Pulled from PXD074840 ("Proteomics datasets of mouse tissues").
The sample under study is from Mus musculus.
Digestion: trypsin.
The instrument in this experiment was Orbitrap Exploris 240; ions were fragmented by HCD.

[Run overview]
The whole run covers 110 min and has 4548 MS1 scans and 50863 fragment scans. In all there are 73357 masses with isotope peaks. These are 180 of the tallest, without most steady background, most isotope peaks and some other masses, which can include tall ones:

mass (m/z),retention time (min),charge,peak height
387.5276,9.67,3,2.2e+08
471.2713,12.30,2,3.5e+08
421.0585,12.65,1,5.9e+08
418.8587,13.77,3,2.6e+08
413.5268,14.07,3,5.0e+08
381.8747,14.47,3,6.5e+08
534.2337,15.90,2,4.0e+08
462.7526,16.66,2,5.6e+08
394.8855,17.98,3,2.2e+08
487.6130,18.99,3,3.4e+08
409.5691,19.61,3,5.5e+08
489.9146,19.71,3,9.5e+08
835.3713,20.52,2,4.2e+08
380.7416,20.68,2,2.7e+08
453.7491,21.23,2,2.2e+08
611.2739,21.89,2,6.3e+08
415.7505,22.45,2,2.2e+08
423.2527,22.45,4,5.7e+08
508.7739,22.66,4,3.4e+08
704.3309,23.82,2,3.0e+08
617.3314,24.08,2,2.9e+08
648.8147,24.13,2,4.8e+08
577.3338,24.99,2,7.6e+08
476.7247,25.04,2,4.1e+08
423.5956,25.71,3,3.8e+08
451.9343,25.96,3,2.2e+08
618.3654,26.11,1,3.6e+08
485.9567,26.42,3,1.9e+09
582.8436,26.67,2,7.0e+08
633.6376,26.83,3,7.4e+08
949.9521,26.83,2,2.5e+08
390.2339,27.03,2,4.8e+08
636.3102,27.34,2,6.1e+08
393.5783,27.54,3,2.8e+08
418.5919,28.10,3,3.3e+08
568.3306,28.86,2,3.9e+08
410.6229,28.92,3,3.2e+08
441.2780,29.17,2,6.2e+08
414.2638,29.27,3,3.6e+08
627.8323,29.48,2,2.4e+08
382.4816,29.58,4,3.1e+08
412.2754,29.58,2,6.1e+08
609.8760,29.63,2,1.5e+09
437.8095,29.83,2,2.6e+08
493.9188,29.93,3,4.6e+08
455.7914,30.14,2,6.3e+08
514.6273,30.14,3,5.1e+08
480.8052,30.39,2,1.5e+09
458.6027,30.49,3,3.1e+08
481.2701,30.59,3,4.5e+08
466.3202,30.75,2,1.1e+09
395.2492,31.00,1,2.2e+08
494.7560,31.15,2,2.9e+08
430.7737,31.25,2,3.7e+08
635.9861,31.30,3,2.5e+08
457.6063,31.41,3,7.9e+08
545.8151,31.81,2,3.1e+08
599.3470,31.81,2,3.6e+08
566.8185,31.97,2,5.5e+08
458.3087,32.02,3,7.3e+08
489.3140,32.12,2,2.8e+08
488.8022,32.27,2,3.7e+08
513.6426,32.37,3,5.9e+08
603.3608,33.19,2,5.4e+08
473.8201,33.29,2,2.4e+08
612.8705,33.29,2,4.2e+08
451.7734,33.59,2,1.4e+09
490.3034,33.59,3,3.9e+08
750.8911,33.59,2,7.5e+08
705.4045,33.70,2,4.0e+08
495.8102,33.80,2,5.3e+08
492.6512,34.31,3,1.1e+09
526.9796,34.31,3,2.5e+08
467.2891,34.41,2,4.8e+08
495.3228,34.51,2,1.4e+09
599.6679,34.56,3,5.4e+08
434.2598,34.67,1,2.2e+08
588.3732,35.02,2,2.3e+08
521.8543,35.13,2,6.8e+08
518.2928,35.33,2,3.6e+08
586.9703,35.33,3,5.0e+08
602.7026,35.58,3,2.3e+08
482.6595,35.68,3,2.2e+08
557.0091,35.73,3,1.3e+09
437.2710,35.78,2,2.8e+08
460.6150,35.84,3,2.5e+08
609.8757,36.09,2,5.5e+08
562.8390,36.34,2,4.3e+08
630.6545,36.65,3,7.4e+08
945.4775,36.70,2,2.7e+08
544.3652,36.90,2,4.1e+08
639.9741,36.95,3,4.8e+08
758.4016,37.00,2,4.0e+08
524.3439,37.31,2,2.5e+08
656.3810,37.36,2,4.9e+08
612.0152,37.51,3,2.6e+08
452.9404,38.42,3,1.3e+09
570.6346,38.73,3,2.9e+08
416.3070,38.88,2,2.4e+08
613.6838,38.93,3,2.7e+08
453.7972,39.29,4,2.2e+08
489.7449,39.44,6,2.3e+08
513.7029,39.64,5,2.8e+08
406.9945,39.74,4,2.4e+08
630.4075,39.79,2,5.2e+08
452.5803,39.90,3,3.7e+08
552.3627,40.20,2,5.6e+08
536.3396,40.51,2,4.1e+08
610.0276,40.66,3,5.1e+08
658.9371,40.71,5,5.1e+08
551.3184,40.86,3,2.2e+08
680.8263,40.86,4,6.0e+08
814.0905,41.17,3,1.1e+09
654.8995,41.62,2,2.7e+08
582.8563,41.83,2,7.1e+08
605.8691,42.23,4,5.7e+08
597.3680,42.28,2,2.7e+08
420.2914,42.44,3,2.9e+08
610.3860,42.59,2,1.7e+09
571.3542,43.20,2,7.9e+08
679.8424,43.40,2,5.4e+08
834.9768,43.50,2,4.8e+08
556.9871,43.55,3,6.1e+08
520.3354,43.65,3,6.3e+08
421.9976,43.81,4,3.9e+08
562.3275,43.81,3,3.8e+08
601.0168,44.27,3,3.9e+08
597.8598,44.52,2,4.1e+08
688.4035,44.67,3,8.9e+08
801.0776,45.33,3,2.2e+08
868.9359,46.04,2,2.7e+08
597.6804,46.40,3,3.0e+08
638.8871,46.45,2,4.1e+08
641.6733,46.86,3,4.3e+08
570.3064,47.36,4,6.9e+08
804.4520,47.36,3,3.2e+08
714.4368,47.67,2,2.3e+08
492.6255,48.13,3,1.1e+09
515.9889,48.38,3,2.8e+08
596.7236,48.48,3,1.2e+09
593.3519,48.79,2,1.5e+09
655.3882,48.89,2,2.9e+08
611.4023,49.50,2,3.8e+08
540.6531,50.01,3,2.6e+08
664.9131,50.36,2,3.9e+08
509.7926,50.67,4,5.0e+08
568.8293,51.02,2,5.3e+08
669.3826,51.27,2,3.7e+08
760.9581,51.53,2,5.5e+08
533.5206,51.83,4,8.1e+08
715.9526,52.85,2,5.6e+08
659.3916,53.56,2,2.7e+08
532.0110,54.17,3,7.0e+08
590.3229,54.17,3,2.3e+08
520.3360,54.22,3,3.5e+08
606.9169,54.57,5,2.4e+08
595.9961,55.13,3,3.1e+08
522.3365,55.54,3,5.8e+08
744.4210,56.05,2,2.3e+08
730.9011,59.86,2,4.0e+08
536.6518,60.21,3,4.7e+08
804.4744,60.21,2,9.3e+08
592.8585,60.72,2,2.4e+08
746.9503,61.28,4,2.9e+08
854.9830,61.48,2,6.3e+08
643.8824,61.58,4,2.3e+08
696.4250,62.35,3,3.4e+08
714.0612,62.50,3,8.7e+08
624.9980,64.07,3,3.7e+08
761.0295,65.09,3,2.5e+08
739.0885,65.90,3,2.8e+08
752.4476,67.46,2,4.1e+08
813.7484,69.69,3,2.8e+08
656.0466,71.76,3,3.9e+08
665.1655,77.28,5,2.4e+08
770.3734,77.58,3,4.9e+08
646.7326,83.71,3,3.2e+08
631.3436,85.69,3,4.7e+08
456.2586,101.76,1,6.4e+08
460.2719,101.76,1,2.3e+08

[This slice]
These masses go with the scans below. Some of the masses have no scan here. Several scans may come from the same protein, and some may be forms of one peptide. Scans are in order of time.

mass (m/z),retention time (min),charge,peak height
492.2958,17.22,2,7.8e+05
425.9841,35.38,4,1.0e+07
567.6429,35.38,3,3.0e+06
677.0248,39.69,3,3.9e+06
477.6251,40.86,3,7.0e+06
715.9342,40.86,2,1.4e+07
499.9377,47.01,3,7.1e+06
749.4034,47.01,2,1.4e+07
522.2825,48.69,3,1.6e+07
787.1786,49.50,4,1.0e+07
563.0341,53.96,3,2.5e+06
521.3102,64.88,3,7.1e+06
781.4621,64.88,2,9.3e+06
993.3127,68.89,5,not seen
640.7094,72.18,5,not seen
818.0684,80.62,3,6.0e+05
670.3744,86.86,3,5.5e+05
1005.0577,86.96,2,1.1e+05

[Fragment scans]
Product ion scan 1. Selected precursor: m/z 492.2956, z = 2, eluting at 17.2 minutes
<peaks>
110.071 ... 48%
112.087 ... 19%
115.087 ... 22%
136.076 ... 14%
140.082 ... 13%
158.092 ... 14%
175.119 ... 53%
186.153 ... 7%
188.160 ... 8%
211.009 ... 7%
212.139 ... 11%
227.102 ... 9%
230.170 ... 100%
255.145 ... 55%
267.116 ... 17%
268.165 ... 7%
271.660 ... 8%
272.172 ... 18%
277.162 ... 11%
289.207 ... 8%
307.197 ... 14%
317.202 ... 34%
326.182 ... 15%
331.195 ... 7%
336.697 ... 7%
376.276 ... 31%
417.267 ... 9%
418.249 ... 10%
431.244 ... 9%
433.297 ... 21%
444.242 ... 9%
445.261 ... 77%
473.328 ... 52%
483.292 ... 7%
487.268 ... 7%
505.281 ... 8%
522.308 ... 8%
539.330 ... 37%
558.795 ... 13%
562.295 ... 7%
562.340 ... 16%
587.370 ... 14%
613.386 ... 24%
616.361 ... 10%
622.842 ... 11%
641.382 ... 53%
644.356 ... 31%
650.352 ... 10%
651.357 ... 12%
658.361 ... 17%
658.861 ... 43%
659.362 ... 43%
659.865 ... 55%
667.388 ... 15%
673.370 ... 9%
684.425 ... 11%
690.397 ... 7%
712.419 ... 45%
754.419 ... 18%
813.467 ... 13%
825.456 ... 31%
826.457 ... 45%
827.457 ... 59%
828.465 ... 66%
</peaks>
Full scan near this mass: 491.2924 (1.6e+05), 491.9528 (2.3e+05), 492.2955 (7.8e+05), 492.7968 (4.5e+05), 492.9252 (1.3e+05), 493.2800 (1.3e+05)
Peak annotations:
- 175.119: y1 +R
- 272.172: y2 +P
- 539.330: y5 +PVA
- 667.388: y6 +Q
- 317.202: b1 +[TMT6plex]-S
- 445.261: b2 +Q
- 641.382: b4 +PV
- 712.419: b5 +A
- 158.092: y1-NH3
- 255.145: y2-NH3
- 326.182: y3-NH3
- 522.308: y5-NH3
- 289.207: a1
- 417.267: a2
- 613.386: a4
- 684.425: a5
- 483.292: parent-H2O 2+
- 268.165: PVA internal
- 112.087: immonium R-NH3
- 230.170: whole tag
Assignment: [TMT6plex]-SQPVAPR
Probability: 99%
Not ruled out: n/a

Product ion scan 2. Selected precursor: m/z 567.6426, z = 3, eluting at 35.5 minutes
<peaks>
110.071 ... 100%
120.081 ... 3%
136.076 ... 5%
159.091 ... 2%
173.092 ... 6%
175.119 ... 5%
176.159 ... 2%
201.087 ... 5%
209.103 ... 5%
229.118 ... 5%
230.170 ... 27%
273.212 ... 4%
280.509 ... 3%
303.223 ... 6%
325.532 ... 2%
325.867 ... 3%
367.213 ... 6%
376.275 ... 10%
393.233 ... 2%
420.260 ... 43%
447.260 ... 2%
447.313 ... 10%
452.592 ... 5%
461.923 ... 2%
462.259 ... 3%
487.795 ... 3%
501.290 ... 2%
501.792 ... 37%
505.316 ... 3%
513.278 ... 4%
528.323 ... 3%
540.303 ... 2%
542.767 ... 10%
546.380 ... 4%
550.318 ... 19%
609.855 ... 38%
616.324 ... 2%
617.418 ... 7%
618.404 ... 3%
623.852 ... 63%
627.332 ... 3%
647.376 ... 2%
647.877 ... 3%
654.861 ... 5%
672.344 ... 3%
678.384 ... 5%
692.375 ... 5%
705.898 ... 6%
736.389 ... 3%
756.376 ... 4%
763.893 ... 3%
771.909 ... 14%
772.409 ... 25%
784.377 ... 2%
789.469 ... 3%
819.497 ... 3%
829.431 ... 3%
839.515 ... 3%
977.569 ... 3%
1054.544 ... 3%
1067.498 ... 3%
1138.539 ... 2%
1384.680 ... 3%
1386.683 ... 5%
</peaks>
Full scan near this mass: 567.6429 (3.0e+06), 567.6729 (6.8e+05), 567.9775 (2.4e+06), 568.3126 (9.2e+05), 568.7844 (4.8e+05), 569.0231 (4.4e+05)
Peak annotations:
- 839.515: b3 +[TMT6plex]-HK[TMT6plex]D
- 420.260: b3 2+
- 501.792: b4 2+ +Y
- 550.318: b5 2+ +P
- 623.852: b6 2+ +F
- 692.375: b7 2+ +H
- 229.118: y2-H2O
- 173.092: AE-CO internal
- 201.087: AE internal
- 209.103: HA internal
- 110.071: immonium H
- 120.081: immonium F
- 136.076: immonium Y
- 230.170: whole tag
Assignment: [TMT6plex]-HK[TMT6plex]DYPFHAEV
Probability: 85%
Not ruled out: n/a

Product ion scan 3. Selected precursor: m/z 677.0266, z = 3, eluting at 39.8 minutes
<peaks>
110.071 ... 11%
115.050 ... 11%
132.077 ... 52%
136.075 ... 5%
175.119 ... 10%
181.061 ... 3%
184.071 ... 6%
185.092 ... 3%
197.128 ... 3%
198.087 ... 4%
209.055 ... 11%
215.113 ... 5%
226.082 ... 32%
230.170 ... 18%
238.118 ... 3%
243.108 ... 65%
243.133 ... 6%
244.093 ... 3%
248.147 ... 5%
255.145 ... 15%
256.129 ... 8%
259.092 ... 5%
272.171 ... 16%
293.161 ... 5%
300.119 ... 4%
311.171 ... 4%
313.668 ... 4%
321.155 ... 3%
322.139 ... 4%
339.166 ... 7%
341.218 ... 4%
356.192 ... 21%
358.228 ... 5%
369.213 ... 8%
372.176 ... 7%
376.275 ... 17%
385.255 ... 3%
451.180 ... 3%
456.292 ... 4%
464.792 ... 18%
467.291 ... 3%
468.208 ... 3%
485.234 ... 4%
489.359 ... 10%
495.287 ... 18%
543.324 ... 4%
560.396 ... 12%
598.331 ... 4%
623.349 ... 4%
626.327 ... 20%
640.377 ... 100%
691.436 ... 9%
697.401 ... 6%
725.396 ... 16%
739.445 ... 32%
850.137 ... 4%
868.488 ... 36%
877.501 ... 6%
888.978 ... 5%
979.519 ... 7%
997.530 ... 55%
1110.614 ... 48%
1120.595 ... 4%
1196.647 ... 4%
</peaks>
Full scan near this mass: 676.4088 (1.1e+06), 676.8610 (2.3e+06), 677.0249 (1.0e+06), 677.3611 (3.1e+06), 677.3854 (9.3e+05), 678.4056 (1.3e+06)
Peak annotations:
- 376.275: y1 +K[TMT6plex]
- 489.359: y2 +L
- 560.396: y3 +A
- 691.436: y4 +M
- 877.501: y6 +GE
- 1120.595: y8 +DQ
- 358.228: b2 +[TMT6plex]-AG
- 495.287: b3 +H
- 248.147: b3 2+
- 626.327: b4 +M
- 313.668: b4 2+
- 725.396: b5 +V
- 467.291: a3
- 598.331: a4
- 697.401: a5
- 110.071: immonium H
- 230.170: whole tag
Assignment: [TMT6plex]-AGHMVPSDQGEMALK[TMT6plex]
Probability: 99%
Not ruled out: n/a

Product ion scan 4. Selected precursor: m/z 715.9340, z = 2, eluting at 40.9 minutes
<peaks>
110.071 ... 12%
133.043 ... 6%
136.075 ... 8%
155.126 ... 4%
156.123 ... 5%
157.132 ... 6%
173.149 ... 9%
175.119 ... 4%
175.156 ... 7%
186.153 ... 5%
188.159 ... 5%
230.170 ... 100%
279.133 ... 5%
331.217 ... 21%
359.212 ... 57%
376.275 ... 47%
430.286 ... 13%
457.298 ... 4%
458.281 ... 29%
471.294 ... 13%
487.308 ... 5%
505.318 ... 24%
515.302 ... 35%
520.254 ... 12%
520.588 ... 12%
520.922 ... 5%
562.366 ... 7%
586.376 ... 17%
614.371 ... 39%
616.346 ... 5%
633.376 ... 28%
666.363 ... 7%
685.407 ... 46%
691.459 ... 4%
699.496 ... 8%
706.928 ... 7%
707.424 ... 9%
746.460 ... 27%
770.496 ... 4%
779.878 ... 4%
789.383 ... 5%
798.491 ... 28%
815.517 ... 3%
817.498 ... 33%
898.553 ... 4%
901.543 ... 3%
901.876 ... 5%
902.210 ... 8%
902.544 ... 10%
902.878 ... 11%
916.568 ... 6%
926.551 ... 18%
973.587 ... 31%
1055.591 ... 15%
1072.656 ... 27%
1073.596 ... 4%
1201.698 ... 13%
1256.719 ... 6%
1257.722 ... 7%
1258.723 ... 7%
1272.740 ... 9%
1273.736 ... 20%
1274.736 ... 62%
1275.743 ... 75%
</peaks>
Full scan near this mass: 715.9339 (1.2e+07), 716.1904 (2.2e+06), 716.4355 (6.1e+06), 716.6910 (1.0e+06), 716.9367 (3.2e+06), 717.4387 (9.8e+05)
Peak annotations:
- 376.275: y1 +K[TMT6plex]
- 505.318: y2 +E
- 633.376: y3 +Q
- 746.460: y4 +L
- 817.498: y5 +A
- 916.568: y6 +V
- 973.587: y7 +G
- 1072.656: y8 +V
- 359.212: b1 +[TMT6plex]-E
- 458.281: b2 +V
- 515.302: b3 +G
- 614.371: b4 +V
- 685.407: b5 +A
- 798.491: b6 +L
- 926.551: b7 +Q
- 1055.591: b8 +E
- 616.346: y3-NH3
- 898.553: y6-H2O
- 331.217: a1
- 430.286: a2
- 487.308: a3
- 586.376: a4
- 770.496: a6
- 706.928: parent-H2O 2+
- 707.424: parent-NH3 2+
- 230.170: whole tag
Assignment: [TMT6plex]-EVGVALQEK[TMT6plex]
Probability: 99%
Not ruled out: n/a

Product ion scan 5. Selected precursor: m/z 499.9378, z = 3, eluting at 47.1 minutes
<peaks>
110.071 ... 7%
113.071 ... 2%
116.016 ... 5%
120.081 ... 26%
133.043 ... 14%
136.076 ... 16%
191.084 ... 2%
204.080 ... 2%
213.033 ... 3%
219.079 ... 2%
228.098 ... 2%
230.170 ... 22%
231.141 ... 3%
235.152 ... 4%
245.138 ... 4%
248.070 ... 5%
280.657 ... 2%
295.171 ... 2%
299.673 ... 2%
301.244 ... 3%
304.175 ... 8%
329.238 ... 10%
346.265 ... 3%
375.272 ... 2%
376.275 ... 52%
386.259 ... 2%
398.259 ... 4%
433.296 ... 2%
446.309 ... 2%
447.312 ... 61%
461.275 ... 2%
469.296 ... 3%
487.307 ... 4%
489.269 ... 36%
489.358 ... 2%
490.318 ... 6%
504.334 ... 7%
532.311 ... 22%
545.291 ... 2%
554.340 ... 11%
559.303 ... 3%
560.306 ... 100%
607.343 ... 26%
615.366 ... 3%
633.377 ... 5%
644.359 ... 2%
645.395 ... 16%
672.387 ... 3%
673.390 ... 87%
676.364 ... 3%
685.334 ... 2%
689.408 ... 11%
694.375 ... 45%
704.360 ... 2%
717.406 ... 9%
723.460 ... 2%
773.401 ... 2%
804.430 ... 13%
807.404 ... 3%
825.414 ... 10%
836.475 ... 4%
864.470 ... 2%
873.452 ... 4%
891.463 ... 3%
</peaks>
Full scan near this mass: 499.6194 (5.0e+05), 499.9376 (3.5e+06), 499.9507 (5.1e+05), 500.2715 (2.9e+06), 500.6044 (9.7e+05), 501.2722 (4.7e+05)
Peak annotations:
- 376.275: y1 +K[TMT6plex]
- 447.312: y2 +A
- 607.343: y3 +C[Carbamidomethyl]
- 304.175: y3 2+
- 694.375: y4 +S
- 825.414: y5 +M
- 329.238: b1 +[TMT6plex]-V
- 489.269: b2 +C[Carbamidomethyl]
- 560.306: b3 +A
- 673.390: b4 +L
- 804.430: b5 +M
- 891.463: b6 +S
- 676.364: y4-H2O
- 807.404: y5-H2O
- 873.452: b6-H2O
- 301.244: a1
- 461.275: a2
- 532.311: a3
- 645.395: a4
- 191.084: MS-CO internal
- 219.079: MS internal
- 248.070: SC[Carbamidomethyl] internal
- 133.043: immonium C(cam)
- 230.170: whole tag
Assignment: [TMT6plex]-VC[Carbamidomethyl]ALMSC[Carbamidomethyl]AK[TMT6plex]
Probability: 99%
Not ruled out: n/a

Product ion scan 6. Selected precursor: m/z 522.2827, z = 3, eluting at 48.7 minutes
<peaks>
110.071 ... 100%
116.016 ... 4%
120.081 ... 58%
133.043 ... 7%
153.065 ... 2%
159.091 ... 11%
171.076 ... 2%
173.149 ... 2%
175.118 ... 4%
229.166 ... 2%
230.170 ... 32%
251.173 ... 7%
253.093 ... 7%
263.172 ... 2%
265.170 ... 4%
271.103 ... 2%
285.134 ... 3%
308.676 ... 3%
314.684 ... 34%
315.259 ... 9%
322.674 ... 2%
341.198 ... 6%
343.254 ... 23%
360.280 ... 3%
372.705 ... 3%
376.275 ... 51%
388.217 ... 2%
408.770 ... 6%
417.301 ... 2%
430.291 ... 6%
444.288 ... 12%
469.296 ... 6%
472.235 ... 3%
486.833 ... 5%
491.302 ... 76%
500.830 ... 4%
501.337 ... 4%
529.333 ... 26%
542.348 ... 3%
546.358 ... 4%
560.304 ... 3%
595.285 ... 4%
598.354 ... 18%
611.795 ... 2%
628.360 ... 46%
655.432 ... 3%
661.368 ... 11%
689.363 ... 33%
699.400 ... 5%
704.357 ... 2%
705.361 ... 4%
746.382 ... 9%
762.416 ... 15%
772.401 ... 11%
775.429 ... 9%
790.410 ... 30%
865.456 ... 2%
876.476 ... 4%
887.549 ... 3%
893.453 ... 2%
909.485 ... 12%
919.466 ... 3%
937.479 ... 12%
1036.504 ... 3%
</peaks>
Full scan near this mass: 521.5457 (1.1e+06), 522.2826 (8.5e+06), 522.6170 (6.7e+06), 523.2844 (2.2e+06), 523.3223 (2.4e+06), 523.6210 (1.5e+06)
Peak annotations:
- 376.275: y1 +K[TMT6plex]
- 491.302: y2 +D
- 628.360: y3 +H
- 314.684: y3 2+
- 775.429: y4 +F
- 388.217: y4 2+
- 876.476: y5 +T
- 1036.504: y6 +C[Carbamidomethyl]
- 611.795: y7 2+ +W
- 343.254: b1 +[TMT6plex]-L
- 529.333: b2 +W
- 689.363: b3 +C[Carbamidomethyl]
- 790.410: b4 +T
- 937.479: b5 +F
- 595.285: b7 2+ +HD
- 772.401: b4-H2O
- 919.466: b5-H2O
- 315.259: a1
- 501.337: a2
- 661.368: a3
- 762.416: a4
- 909.485: a5
- 253.093: HD internal
- 285.134: FH internal
- 110.071: immonium H
- 120.081: immonium F
- 133.043: immonium C(cam)
- 159.091: immonium W
- 230.170: whole tag
Assignment: [TMT6plex]-LWC[Carbamidomethyl]TFHDK[TMT6plex]
Probability: 99%
Not ruled out: n/a

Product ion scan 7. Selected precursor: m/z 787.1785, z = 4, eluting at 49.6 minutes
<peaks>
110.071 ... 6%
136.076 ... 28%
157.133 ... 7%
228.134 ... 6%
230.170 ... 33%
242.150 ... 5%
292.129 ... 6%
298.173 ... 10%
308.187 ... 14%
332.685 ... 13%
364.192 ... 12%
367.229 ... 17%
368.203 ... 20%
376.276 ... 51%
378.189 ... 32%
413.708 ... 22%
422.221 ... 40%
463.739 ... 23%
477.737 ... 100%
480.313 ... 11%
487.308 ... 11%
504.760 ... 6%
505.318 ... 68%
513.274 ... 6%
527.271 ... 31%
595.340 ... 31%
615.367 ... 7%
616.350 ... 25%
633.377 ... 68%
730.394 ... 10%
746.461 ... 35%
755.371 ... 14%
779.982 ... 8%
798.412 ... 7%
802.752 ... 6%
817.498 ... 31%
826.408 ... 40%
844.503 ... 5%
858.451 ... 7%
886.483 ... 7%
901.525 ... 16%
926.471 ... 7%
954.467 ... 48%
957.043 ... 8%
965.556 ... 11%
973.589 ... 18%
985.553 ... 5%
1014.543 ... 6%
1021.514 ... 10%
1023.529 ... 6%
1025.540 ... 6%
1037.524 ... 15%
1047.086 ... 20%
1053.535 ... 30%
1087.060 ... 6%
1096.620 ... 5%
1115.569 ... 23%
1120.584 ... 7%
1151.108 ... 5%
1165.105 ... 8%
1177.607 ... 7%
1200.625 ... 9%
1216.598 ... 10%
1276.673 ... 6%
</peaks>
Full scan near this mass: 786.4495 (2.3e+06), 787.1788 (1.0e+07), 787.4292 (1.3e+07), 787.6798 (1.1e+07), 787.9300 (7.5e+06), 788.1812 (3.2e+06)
Compared with scan 4, the neutral mass is about 1714.83 Da heavier. Shared peaks include scan 4's y1, y2, y3, y4, y5 and y7.
Peak annotations:
- 376.276: y1 +K[TMT6plex]
- 505.318: y2 +E
- 633.377: y3 +Q
- 746.461: y4 +L
- 817.498: y5 +A
- 973.589: y7 +GV
- 779.982: y10 2+ +K[TMT6plex]EV
- 844.503: y11 2+ +E
- 901.525: y12 2+ +N
- 965.556: y13 2+ +Q
- 1047.086: y14 2+ +Y
- 1096.620: y15 2+ +V
- 367.229: b1 +[TMT6plex]-H
- 480.313: b2 +I
- 595.340: b3 +D
- 298.173: b3 2+
- 755.371: b4 +C[Carbamidomethyl]
- 378.189: b4 2+
- 826.408: b5 +A
- 413.708: b5 2+
- 954.467: b6 +Q
- 477.737: b6 2+
- 1053.535: b7 +V
- 527.271: b7 2+
- 1216.598: b8 +Y
- 1037.524: b13 2+
- 1087.060: b14 2+ +V
- 1115.569: b15 2+ +G
- 1165.105: b16 2+ +V
- 1200.625: b17 2+ +A
- 487.308: y2-H2O
- 615.367: y3-H2O
- 616.350: y3-NH3
- 308.187: y3-H2O 2+
- 957.043: y13-NH3 2+
- 798.412: a5
- 926.471: a6
- 1025.540: a7
- 228.134: QV internal
- 242.150: LQ internal
- 292.129: YQ internal
- 730.394: NEK[TMT6plex]E internal
- 110.071: immonium H
- 136.076: immonium Y
- 230.170: whole tag
Assignment: [TMT6plex]-HIDC[Carbamidomethyl]AQVYQNEK[TMT6plex]EVGVALQEK[TMT6plex]
Probability: 99%
Not ruled out: n/a

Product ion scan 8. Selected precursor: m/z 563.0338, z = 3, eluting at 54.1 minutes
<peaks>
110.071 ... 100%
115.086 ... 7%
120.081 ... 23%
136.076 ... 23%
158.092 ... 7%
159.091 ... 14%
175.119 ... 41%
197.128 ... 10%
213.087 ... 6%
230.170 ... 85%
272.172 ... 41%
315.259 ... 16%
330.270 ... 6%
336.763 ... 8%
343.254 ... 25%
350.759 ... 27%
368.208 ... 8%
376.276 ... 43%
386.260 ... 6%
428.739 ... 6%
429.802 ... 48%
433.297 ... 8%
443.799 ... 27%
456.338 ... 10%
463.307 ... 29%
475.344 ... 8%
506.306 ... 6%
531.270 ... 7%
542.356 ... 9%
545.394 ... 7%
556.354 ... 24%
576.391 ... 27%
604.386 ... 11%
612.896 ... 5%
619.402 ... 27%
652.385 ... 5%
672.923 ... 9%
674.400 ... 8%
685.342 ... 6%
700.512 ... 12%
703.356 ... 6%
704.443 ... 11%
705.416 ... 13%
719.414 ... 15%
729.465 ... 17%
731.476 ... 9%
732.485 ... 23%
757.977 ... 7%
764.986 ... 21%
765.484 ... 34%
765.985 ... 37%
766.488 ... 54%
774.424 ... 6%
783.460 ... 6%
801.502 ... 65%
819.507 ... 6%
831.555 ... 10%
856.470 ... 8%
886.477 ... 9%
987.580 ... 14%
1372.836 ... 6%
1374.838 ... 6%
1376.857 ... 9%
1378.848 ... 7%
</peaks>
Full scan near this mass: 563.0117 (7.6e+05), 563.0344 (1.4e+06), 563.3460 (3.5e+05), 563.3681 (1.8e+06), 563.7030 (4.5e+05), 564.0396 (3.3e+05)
Peak annotations:
- 376.276: y1 +K[TMT6plex]
- 463.307: y2 +S
- 576.391: y3 +L
- 704.443: y4 +Q
- 801.502: y5 +P
- 987.580: y6 +W
- 672.923: y7 2+ +K[TMT6plex]
- 343.254: b1 +[TMT6plex]-L
- 700.512: b2 +K[TMT6plex]
- 350.759: b2 2+
- 443.799: b3 2+ +W
- 556.354: b5 2+ +PQ
- 612.896: b6 2+ +L
- 604.386: b6-NH3 2+
- 315.259: a1
- 159.091: immonium W
- 230.170: whole tag
Assignment: [TMT6plex]-LK[TMT6plex]WPQLSK[TMT6plex]
Probability: 99%
Not ruled out: n/a

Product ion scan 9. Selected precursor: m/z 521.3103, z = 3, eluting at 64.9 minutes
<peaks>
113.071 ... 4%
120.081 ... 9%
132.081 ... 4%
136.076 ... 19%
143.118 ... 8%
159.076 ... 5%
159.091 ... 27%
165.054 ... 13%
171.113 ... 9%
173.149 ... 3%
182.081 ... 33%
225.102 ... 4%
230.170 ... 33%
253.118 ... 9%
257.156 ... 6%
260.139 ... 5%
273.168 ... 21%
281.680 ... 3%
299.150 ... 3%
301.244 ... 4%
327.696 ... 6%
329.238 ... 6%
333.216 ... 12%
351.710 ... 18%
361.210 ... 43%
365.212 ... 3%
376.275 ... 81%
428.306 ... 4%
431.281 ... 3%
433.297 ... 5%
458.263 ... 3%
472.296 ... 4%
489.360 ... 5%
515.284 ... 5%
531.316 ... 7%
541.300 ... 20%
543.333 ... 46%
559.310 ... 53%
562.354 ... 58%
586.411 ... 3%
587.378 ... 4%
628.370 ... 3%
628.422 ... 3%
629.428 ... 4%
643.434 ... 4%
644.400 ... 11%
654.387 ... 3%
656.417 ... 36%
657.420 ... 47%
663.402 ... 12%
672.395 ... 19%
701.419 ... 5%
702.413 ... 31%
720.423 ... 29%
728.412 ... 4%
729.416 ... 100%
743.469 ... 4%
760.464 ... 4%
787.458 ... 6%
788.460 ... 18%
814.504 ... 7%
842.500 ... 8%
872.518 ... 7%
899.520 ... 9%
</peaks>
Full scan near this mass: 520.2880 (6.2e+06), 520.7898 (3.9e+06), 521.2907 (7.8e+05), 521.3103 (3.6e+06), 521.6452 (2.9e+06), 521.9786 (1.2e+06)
Peak annotations:
- 376.275: y1 +K[TMT6plex]
- 562.354: y2 +W
- 281.680: y2 2+
- 663.402: y3 +T
- 720.423: y4 +G
- 361.210: b1 +[TMT6plex]-M
- 458.263: b2 +P
- 559.310: b3 +T
- 672.395: b4 +L
- 729.416: b5 +G
- 842.500: b6 +L
- 899.520: b7 +G
- 273.168: y2-NH3 2+
- 702.413: y4-H2O
- 351.710: y4-H2O 2+
- 872.518: y6-H2O
- 541.300: b3-H2O
- 654.387: b4-H2O
- 333.216: a1
- 531.316: a3
- 644.400: a4
- 701.419: a5
- 814.504: a6
- 143.118: LG-CO internal
- 159.076: GT internal
- 171.113: LG internal
- 159.091: immonium W
- 230.170: whole tag
Assignment: [TMT6plex]-MPTLGLGTWK[TMT6plex]
Probability: 99%
Not ruled out: n/a

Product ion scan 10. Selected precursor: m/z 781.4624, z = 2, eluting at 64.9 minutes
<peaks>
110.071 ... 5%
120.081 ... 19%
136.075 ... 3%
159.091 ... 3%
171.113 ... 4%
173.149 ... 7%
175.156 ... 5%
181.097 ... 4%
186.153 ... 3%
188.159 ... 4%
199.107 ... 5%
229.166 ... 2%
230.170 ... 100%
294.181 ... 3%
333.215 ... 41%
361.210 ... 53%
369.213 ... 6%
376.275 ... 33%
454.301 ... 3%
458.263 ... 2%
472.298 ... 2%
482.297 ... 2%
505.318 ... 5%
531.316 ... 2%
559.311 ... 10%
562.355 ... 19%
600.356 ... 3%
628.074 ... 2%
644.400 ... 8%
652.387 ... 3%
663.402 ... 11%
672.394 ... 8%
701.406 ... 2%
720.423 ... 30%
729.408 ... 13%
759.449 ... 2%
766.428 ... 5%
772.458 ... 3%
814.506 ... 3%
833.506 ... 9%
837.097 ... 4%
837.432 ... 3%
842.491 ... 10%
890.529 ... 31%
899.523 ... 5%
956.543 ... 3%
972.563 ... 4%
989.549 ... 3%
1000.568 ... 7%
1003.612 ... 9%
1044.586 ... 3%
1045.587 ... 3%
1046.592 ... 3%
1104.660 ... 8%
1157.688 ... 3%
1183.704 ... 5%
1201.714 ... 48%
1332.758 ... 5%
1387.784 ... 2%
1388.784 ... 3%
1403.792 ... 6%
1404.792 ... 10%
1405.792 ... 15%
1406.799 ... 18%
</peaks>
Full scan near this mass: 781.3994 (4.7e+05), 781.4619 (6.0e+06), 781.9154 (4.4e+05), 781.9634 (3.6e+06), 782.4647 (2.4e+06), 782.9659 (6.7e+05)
The same neutral mass as scan 9, at another charge and at about the same time. Shared peaks include that scan's b2, b3, b4, b7, y1, y2, y3 and y4.
Peak annotations:
- 376.275: y1 +K[TMT6plex]
- 562.355: y2 +W
- 663.402: y3 +T
- 720.423: y4 +G
- 833.506: y5 +L
- 890.529: y6 +G
- 1003.612: y7 +L
- 1104.660: y8 +T
- 1201.714: y9 +P
- 361.210: b1 +[TMT6plex]-M
- 458.263: b2 +P
- 559.311: b3 +T
- 672.394: b4 +L
- 899.523: b7 +GLG
- 1000.568: b8 +T
- 1183.704: y9-H2O
- 333.215: a1
- 531.316: a3
- 644.400: a4
- 772.458: parent-H2O 2+
- 171.113: LG internal
- 181.097: PT-H2O internal
- 199.107: PT internal
- 369.213: PTLG internal
- 482.297: PTLGL internal
- 159.091: immonium W
- 230.170: whole tag
Assignment: [TMT6plex]-MPTLGLGTWK[TMT6plex]
Probability: 99%
Not ruled out: n/a

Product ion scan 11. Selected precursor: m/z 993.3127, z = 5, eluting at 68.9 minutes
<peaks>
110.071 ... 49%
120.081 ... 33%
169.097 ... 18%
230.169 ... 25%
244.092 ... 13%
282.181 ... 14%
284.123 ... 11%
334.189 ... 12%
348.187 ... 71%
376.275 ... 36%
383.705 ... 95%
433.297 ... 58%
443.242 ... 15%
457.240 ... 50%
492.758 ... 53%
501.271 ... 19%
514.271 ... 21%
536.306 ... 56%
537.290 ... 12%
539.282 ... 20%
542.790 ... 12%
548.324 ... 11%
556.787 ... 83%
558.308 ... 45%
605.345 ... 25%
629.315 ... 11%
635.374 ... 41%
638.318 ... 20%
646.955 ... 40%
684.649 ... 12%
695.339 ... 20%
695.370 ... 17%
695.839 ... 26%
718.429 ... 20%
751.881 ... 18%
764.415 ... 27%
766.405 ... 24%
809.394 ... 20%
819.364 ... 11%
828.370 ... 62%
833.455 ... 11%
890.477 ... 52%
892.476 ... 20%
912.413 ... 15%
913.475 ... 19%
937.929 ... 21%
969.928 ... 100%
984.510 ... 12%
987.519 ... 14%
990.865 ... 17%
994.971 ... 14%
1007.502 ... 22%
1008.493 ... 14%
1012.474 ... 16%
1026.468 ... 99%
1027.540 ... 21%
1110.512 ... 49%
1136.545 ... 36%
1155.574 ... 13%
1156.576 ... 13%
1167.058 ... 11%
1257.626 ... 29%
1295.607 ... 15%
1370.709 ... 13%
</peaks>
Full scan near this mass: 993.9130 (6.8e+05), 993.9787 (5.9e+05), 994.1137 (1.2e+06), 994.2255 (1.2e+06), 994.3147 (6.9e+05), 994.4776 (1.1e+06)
Peak annotations:
- 376.275: y1 +K[TMT6plex]
- 433.297: y2 +G
- 558.308: b4
- 695.370: b5 +H
- 348.187: b5 2+
- 766.405: b6 +A
- 383.705: b6 2+
- 913.475: b7 +F
- 457.240: b7 2+
- 984.510: b8 +A
- 492.758: b8 2+
- 556.787: b9 2+ +Q
- 638.318: b10 2+ +Y
- 695.339: b11 2+ +N
- 751.881: b12 2+ +L
- 809.394: b13 2+ +D
- 1257.626: b10-H2O
- 629.315: b10-H2O 2+
- 244.092: DQ internal
- 110.071: immonium H
- 120.081: immonium F
- 230.169: whole tag
- 695.839: b11 2+ 13C
Assignment: [TMT6plex]-EGAAHAFAQYNLDQFTPVK[TMT6plex]IEGYEDQVLITEHGDLGNGK[TMT6plex]
Probability: 90%
Not ruled out: n/a
Probable co-eluting peptide: [TMT6plex]-AHC[Carbamidomethyl]LSEVEHDTM[Oxidation]PADLPAIAADFVEDQEVC[Carbamidomethyl]K[TMT6plex]/4 at m/z 993.72, with y2 536.306, y3 635.374, y4 764.415, y5 892.476, y6 1007.502, y7 1136.545

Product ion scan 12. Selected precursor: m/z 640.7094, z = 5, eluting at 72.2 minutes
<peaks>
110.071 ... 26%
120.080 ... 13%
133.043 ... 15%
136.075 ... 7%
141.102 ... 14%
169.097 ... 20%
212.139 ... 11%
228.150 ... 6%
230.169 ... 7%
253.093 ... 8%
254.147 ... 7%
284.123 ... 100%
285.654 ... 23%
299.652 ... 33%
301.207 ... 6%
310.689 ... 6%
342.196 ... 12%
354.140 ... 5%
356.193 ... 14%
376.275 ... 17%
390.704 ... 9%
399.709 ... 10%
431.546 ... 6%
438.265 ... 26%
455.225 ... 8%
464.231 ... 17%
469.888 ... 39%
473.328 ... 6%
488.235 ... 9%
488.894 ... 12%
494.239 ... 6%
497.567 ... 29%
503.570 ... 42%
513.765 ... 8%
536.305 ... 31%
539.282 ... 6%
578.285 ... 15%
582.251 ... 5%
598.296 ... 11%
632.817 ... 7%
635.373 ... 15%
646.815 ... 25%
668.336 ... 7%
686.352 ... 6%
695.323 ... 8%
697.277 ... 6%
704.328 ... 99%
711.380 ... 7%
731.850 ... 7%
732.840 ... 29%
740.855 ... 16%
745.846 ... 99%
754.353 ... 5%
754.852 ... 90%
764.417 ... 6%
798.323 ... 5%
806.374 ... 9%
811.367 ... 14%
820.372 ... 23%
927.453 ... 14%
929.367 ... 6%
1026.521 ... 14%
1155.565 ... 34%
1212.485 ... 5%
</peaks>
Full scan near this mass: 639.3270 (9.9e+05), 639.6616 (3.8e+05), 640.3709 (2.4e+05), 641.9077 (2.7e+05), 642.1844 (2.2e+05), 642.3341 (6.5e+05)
Peak annotations: nothing assigned
Assignment: none found

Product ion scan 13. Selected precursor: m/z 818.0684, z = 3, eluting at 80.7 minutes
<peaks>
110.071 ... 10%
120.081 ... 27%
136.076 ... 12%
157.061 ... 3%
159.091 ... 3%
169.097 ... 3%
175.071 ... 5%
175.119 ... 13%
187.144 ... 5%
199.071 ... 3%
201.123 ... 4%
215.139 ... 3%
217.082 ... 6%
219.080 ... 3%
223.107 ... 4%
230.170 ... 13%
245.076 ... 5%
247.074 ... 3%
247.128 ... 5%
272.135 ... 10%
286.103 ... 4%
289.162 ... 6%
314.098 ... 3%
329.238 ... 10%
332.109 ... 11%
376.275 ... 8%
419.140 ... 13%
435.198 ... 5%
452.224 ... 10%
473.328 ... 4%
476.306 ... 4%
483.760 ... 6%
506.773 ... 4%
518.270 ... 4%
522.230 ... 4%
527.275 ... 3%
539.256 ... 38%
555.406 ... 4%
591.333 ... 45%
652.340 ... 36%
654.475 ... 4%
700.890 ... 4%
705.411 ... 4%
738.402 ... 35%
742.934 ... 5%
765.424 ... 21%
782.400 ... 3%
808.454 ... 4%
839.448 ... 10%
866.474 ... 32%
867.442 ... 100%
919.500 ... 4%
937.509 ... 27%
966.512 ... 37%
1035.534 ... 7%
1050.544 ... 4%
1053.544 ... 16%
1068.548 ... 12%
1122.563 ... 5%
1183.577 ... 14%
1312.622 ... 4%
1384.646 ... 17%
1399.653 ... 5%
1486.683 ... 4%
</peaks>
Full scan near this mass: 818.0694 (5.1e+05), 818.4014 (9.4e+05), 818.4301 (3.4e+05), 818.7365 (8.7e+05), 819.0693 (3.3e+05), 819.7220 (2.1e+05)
Peak annotations:
- 175.119: y1 +R
- 289.162: y2 +N
- 452.224: y3 +Y
- 539.256: y4 +S
- 652.340: y5 +L
- 765.424: y6 +L
- 866.474: y7 +T
- 937.509: y8 +A
- 1068.548: y9 +M
- 1183.577: y10 +D
- 1312.622: y11 +E
- 1399.653: y12 +S
- 1486.683: y13 +S
- 329.238: b1 +[TMT6plex]-V
- 476.306: b2 +F
- 591.333: b3 +D
- 738.402: b4 +F
- 867.442: b5 +E
- 966.512: b6 +V
- 1053.544: b7 +S
- 1384.646: b10 +SED
- 272.135: y2-NH3
- 435.198: y3-NH3
- 522.230: y4-NH3
- 919.500: y8-H2O
- 1050.544: y9-H2O
- 1035.534: b7-H2O
- 1122.563: b8-H2O
- 839.448: a5
- 157.061: SS-H2O internal
- 175.071: SS internal
- 187.144: TL-CO internal
- 199.071: SE-H2O internal
- 201.123: LS internal
- 215.139: TL internal
- 217.082: SE internal
- 219.080: DM-CO internal
- 245.076: ED internal
- 247.074: DM internal
- 314.098: SED-H2O internal
- 332.109: SED internal
- 419.140: SSED internal
- 120.081: immonium F
- 136.076: immonium Y
- 230.170: whole tag
Assignment: [TMT6plex]-VFDFEVSSEDMATLLSYNR
Probability: 99%
Not ruled out: n/a

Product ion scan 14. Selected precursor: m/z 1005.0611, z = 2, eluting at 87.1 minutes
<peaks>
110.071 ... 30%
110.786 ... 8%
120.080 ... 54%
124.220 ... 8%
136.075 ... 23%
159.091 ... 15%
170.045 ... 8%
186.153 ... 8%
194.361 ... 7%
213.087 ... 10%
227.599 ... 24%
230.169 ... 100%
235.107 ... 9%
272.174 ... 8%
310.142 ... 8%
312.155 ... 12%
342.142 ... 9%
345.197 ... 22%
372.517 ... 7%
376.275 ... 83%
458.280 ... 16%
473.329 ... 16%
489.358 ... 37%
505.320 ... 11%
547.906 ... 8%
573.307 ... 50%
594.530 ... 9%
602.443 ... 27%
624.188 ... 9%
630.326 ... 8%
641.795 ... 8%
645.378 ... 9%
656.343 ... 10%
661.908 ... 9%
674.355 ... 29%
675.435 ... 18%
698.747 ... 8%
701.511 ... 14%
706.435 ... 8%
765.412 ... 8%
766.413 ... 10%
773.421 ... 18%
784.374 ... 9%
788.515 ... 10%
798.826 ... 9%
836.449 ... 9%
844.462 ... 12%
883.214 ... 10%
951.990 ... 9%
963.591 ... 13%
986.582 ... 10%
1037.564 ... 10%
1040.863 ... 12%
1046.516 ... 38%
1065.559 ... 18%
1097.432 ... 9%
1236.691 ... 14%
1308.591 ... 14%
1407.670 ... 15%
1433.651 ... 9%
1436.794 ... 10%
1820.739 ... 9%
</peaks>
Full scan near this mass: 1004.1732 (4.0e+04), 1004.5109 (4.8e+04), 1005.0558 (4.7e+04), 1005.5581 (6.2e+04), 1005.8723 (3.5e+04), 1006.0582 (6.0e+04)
Peak annotations:
- 376.275: y1 +K[TMT6plex]
- 489.358: y2 +L
- 602.443: y3 +L
- 701.511: y4 +V
- 963.591: y6 +MM
- 1236.691: y9 +ASD
- 1436.794: y11 +TV
- 345.197: b1 +[TMT6plex]-D
- 458.280: b2 +L
- 573.307: b3 +D
- 674.355: b4 +T
- 773.421: b5 +V
- 844.462: b6 +A
- 1046.516: b8 +SD
- 1308.591: b10 +MM
- 1407.670: b11 +V
- 656.343: b4-H2O
- 230.169: whole tag
Assignment: [TMT6plex]-DLDTVASDMMVLLK[TMT6plex]
Probability: 99%
Not ruled out: n/a

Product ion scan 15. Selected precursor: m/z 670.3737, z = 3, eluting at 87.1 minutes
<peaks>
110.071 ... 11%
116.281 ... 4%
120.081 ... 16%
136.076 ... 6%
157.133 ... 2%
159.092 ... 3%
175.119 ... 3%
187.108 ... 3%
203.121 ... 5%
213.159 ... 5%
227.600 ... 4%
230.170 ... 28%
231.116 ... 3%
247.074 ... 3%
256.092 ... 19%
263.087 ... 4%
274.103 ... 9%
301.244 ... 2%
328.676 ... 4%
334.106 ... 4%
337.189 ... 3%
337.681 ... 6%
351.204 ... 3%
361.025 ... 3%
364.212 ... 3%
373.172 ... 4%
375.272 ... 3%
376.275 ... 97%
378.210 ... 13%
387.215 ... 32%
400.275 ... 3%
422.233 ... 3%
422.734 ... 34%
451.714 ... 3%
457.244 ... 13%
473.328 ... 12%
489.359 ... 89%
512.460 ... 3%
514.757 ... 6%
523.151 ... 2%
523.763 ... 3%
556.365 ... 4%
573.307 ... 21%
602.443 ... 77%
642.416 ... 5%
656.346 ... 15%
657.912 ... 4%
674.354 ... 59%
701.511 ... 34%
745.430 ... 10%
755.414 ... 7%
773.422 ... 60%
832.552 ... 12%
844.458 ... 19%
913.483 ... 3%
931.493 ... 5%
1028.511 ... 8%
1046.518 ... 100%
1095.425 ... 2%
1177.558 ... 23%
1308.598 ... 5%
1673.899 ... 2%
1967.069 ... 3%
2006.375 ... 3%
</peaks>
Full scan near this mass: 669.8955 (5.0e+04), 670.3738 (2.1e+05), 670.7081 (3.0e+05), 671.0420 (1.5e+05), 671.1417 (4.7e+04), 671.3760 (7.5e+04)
The same neutral mass as scan 14, in a different charge state and at about the same time. The peaks in common include that scan's b5, b6, b8, b10, y1, y2, y3 and y4.
Peak annotations:
- 376.275: y1 +K[TMT6plex]
- 489.359: y2 +L
- 602.443: y3 +L
- 701.511: y4 +V
- 832.552: y5 +M
- 573.307: b3 +[TMT6plex]-DLD
- 674.354: b4 +T
- 773.422: b5 +V
- 844.458: b6 +A
- 931.493: b7 +S
- 1046.518: b8 +D
- 1177.558: b9 +M
- 1308.598: b10 +M
- 656.346: b4-H2O
- 755.414: b5-H2O
- 913.483: b7-H2O
- 1028.511: b8-H2O
- 745.430: a5
- 203.121: MV-CO internal
- 213.159: VL internal
- 231.116: MV internal
- 247.074: DM internal
- 256.092: ASD-H2O internal
- 263.087: MM internal
- 274.103: ASD internal
- 334.106: SDM internal
- 373.172: VASD internal
- 230.170: whole tag
Assignment: [TMT6plex]-DLDTVASDMMVLLK[TMT6plex]
Probability: 99%
Not ruled out: n/a

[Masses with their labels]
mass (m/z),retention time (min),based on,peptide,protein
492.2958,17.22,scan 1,[TMT6plex]-SQPVAPR,Msrb3
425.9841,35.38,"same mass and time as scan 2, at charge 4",[TMT6plex]-HK[TMT6plex]DYPFHAEV,Akr1b1
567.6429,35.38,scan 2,[TMT6plex]-HK[TMT6plex]DYPFHAEV,Akr1b1
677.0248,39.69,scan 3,[TMT6plex]-AGHMVPSDQGEMALK[TMT6plex],Scpep1
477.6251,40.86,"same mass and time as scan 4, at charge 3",[TMT6plex]-EVGVALQEK[TMT6plex],Akr1b1
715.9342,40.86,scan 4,[TMT6plex]-EVGVALQEK[TMT6plex],Akr1b1
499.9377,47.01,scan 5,[TMT6plex]-VC[Carbamidomethyl]ALMSC[Carbamidomethyl]AK[TMT6plex],Akr1b1
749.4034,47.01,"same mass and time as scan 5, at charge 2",[TMT6plex]-VC[Carbamidomethyl]ALMSC[Carbamidomethyl]AK[TMT6plex],Akr1b1
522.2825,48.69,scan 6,[TMT6plex]-LWC[Carbamidomethyl]TFHDK[TMT6plex],Akr1b1
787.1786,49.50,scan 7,[TMT6plex]-HIDC[Carbamidomethyl]AQVYQNEK[TMT6plex]EVGVALQEK[TMT6plex],Akr1b1
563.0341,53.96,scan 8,[TMT6plex]-LK[TMT6plex]WPQLSK[TMT6plex],Scpep1
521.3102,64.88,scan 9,[TMT6plex]-MPTLGLGTWK[TMT6plex],Akr1b1
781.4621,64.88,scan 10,[TMT6plex]-MPTLGLGTWK[TMT6plex],Akr1b1
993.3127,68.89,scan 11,[TMT6plex]-EGAAHAFAQYNLDQFTPVK[TMT6plex]IEGYEDQVLITEHGDLGNGK[TMT6plex],Capza2
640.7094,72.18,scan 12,unlabelled,-
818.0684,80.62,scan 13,[TMT6plex]-VFDFEVSSEDMATLLSYNR,Akr1b1
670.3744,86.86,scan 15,[TMT6plex]-DLDTVASDMMVLLK[TMT6plex],Scpep1
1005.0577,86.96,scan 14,[TMT6plex]-DLDTVASDMMVLLK[TMT6plex],Scpep1

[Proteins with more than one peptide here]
- Scans 2, 4, 5, 6, 7, 9, 10 and 13: 7 peptides of Aldo-keto reductase family 1 member B1 (Akr1b1, P45376). These scans cover residues 13-22, 42-62, 79-86, 276-294 and 298-316 of its 316 residues.
- Scans 3, 8, 14 and 15: 3 peptides of Retinoid-inducible serine carboxypeptidase (Scpep1, Q920A5). These scans cover residues 134-147, 386-393 and 429-443 of its 452 residues.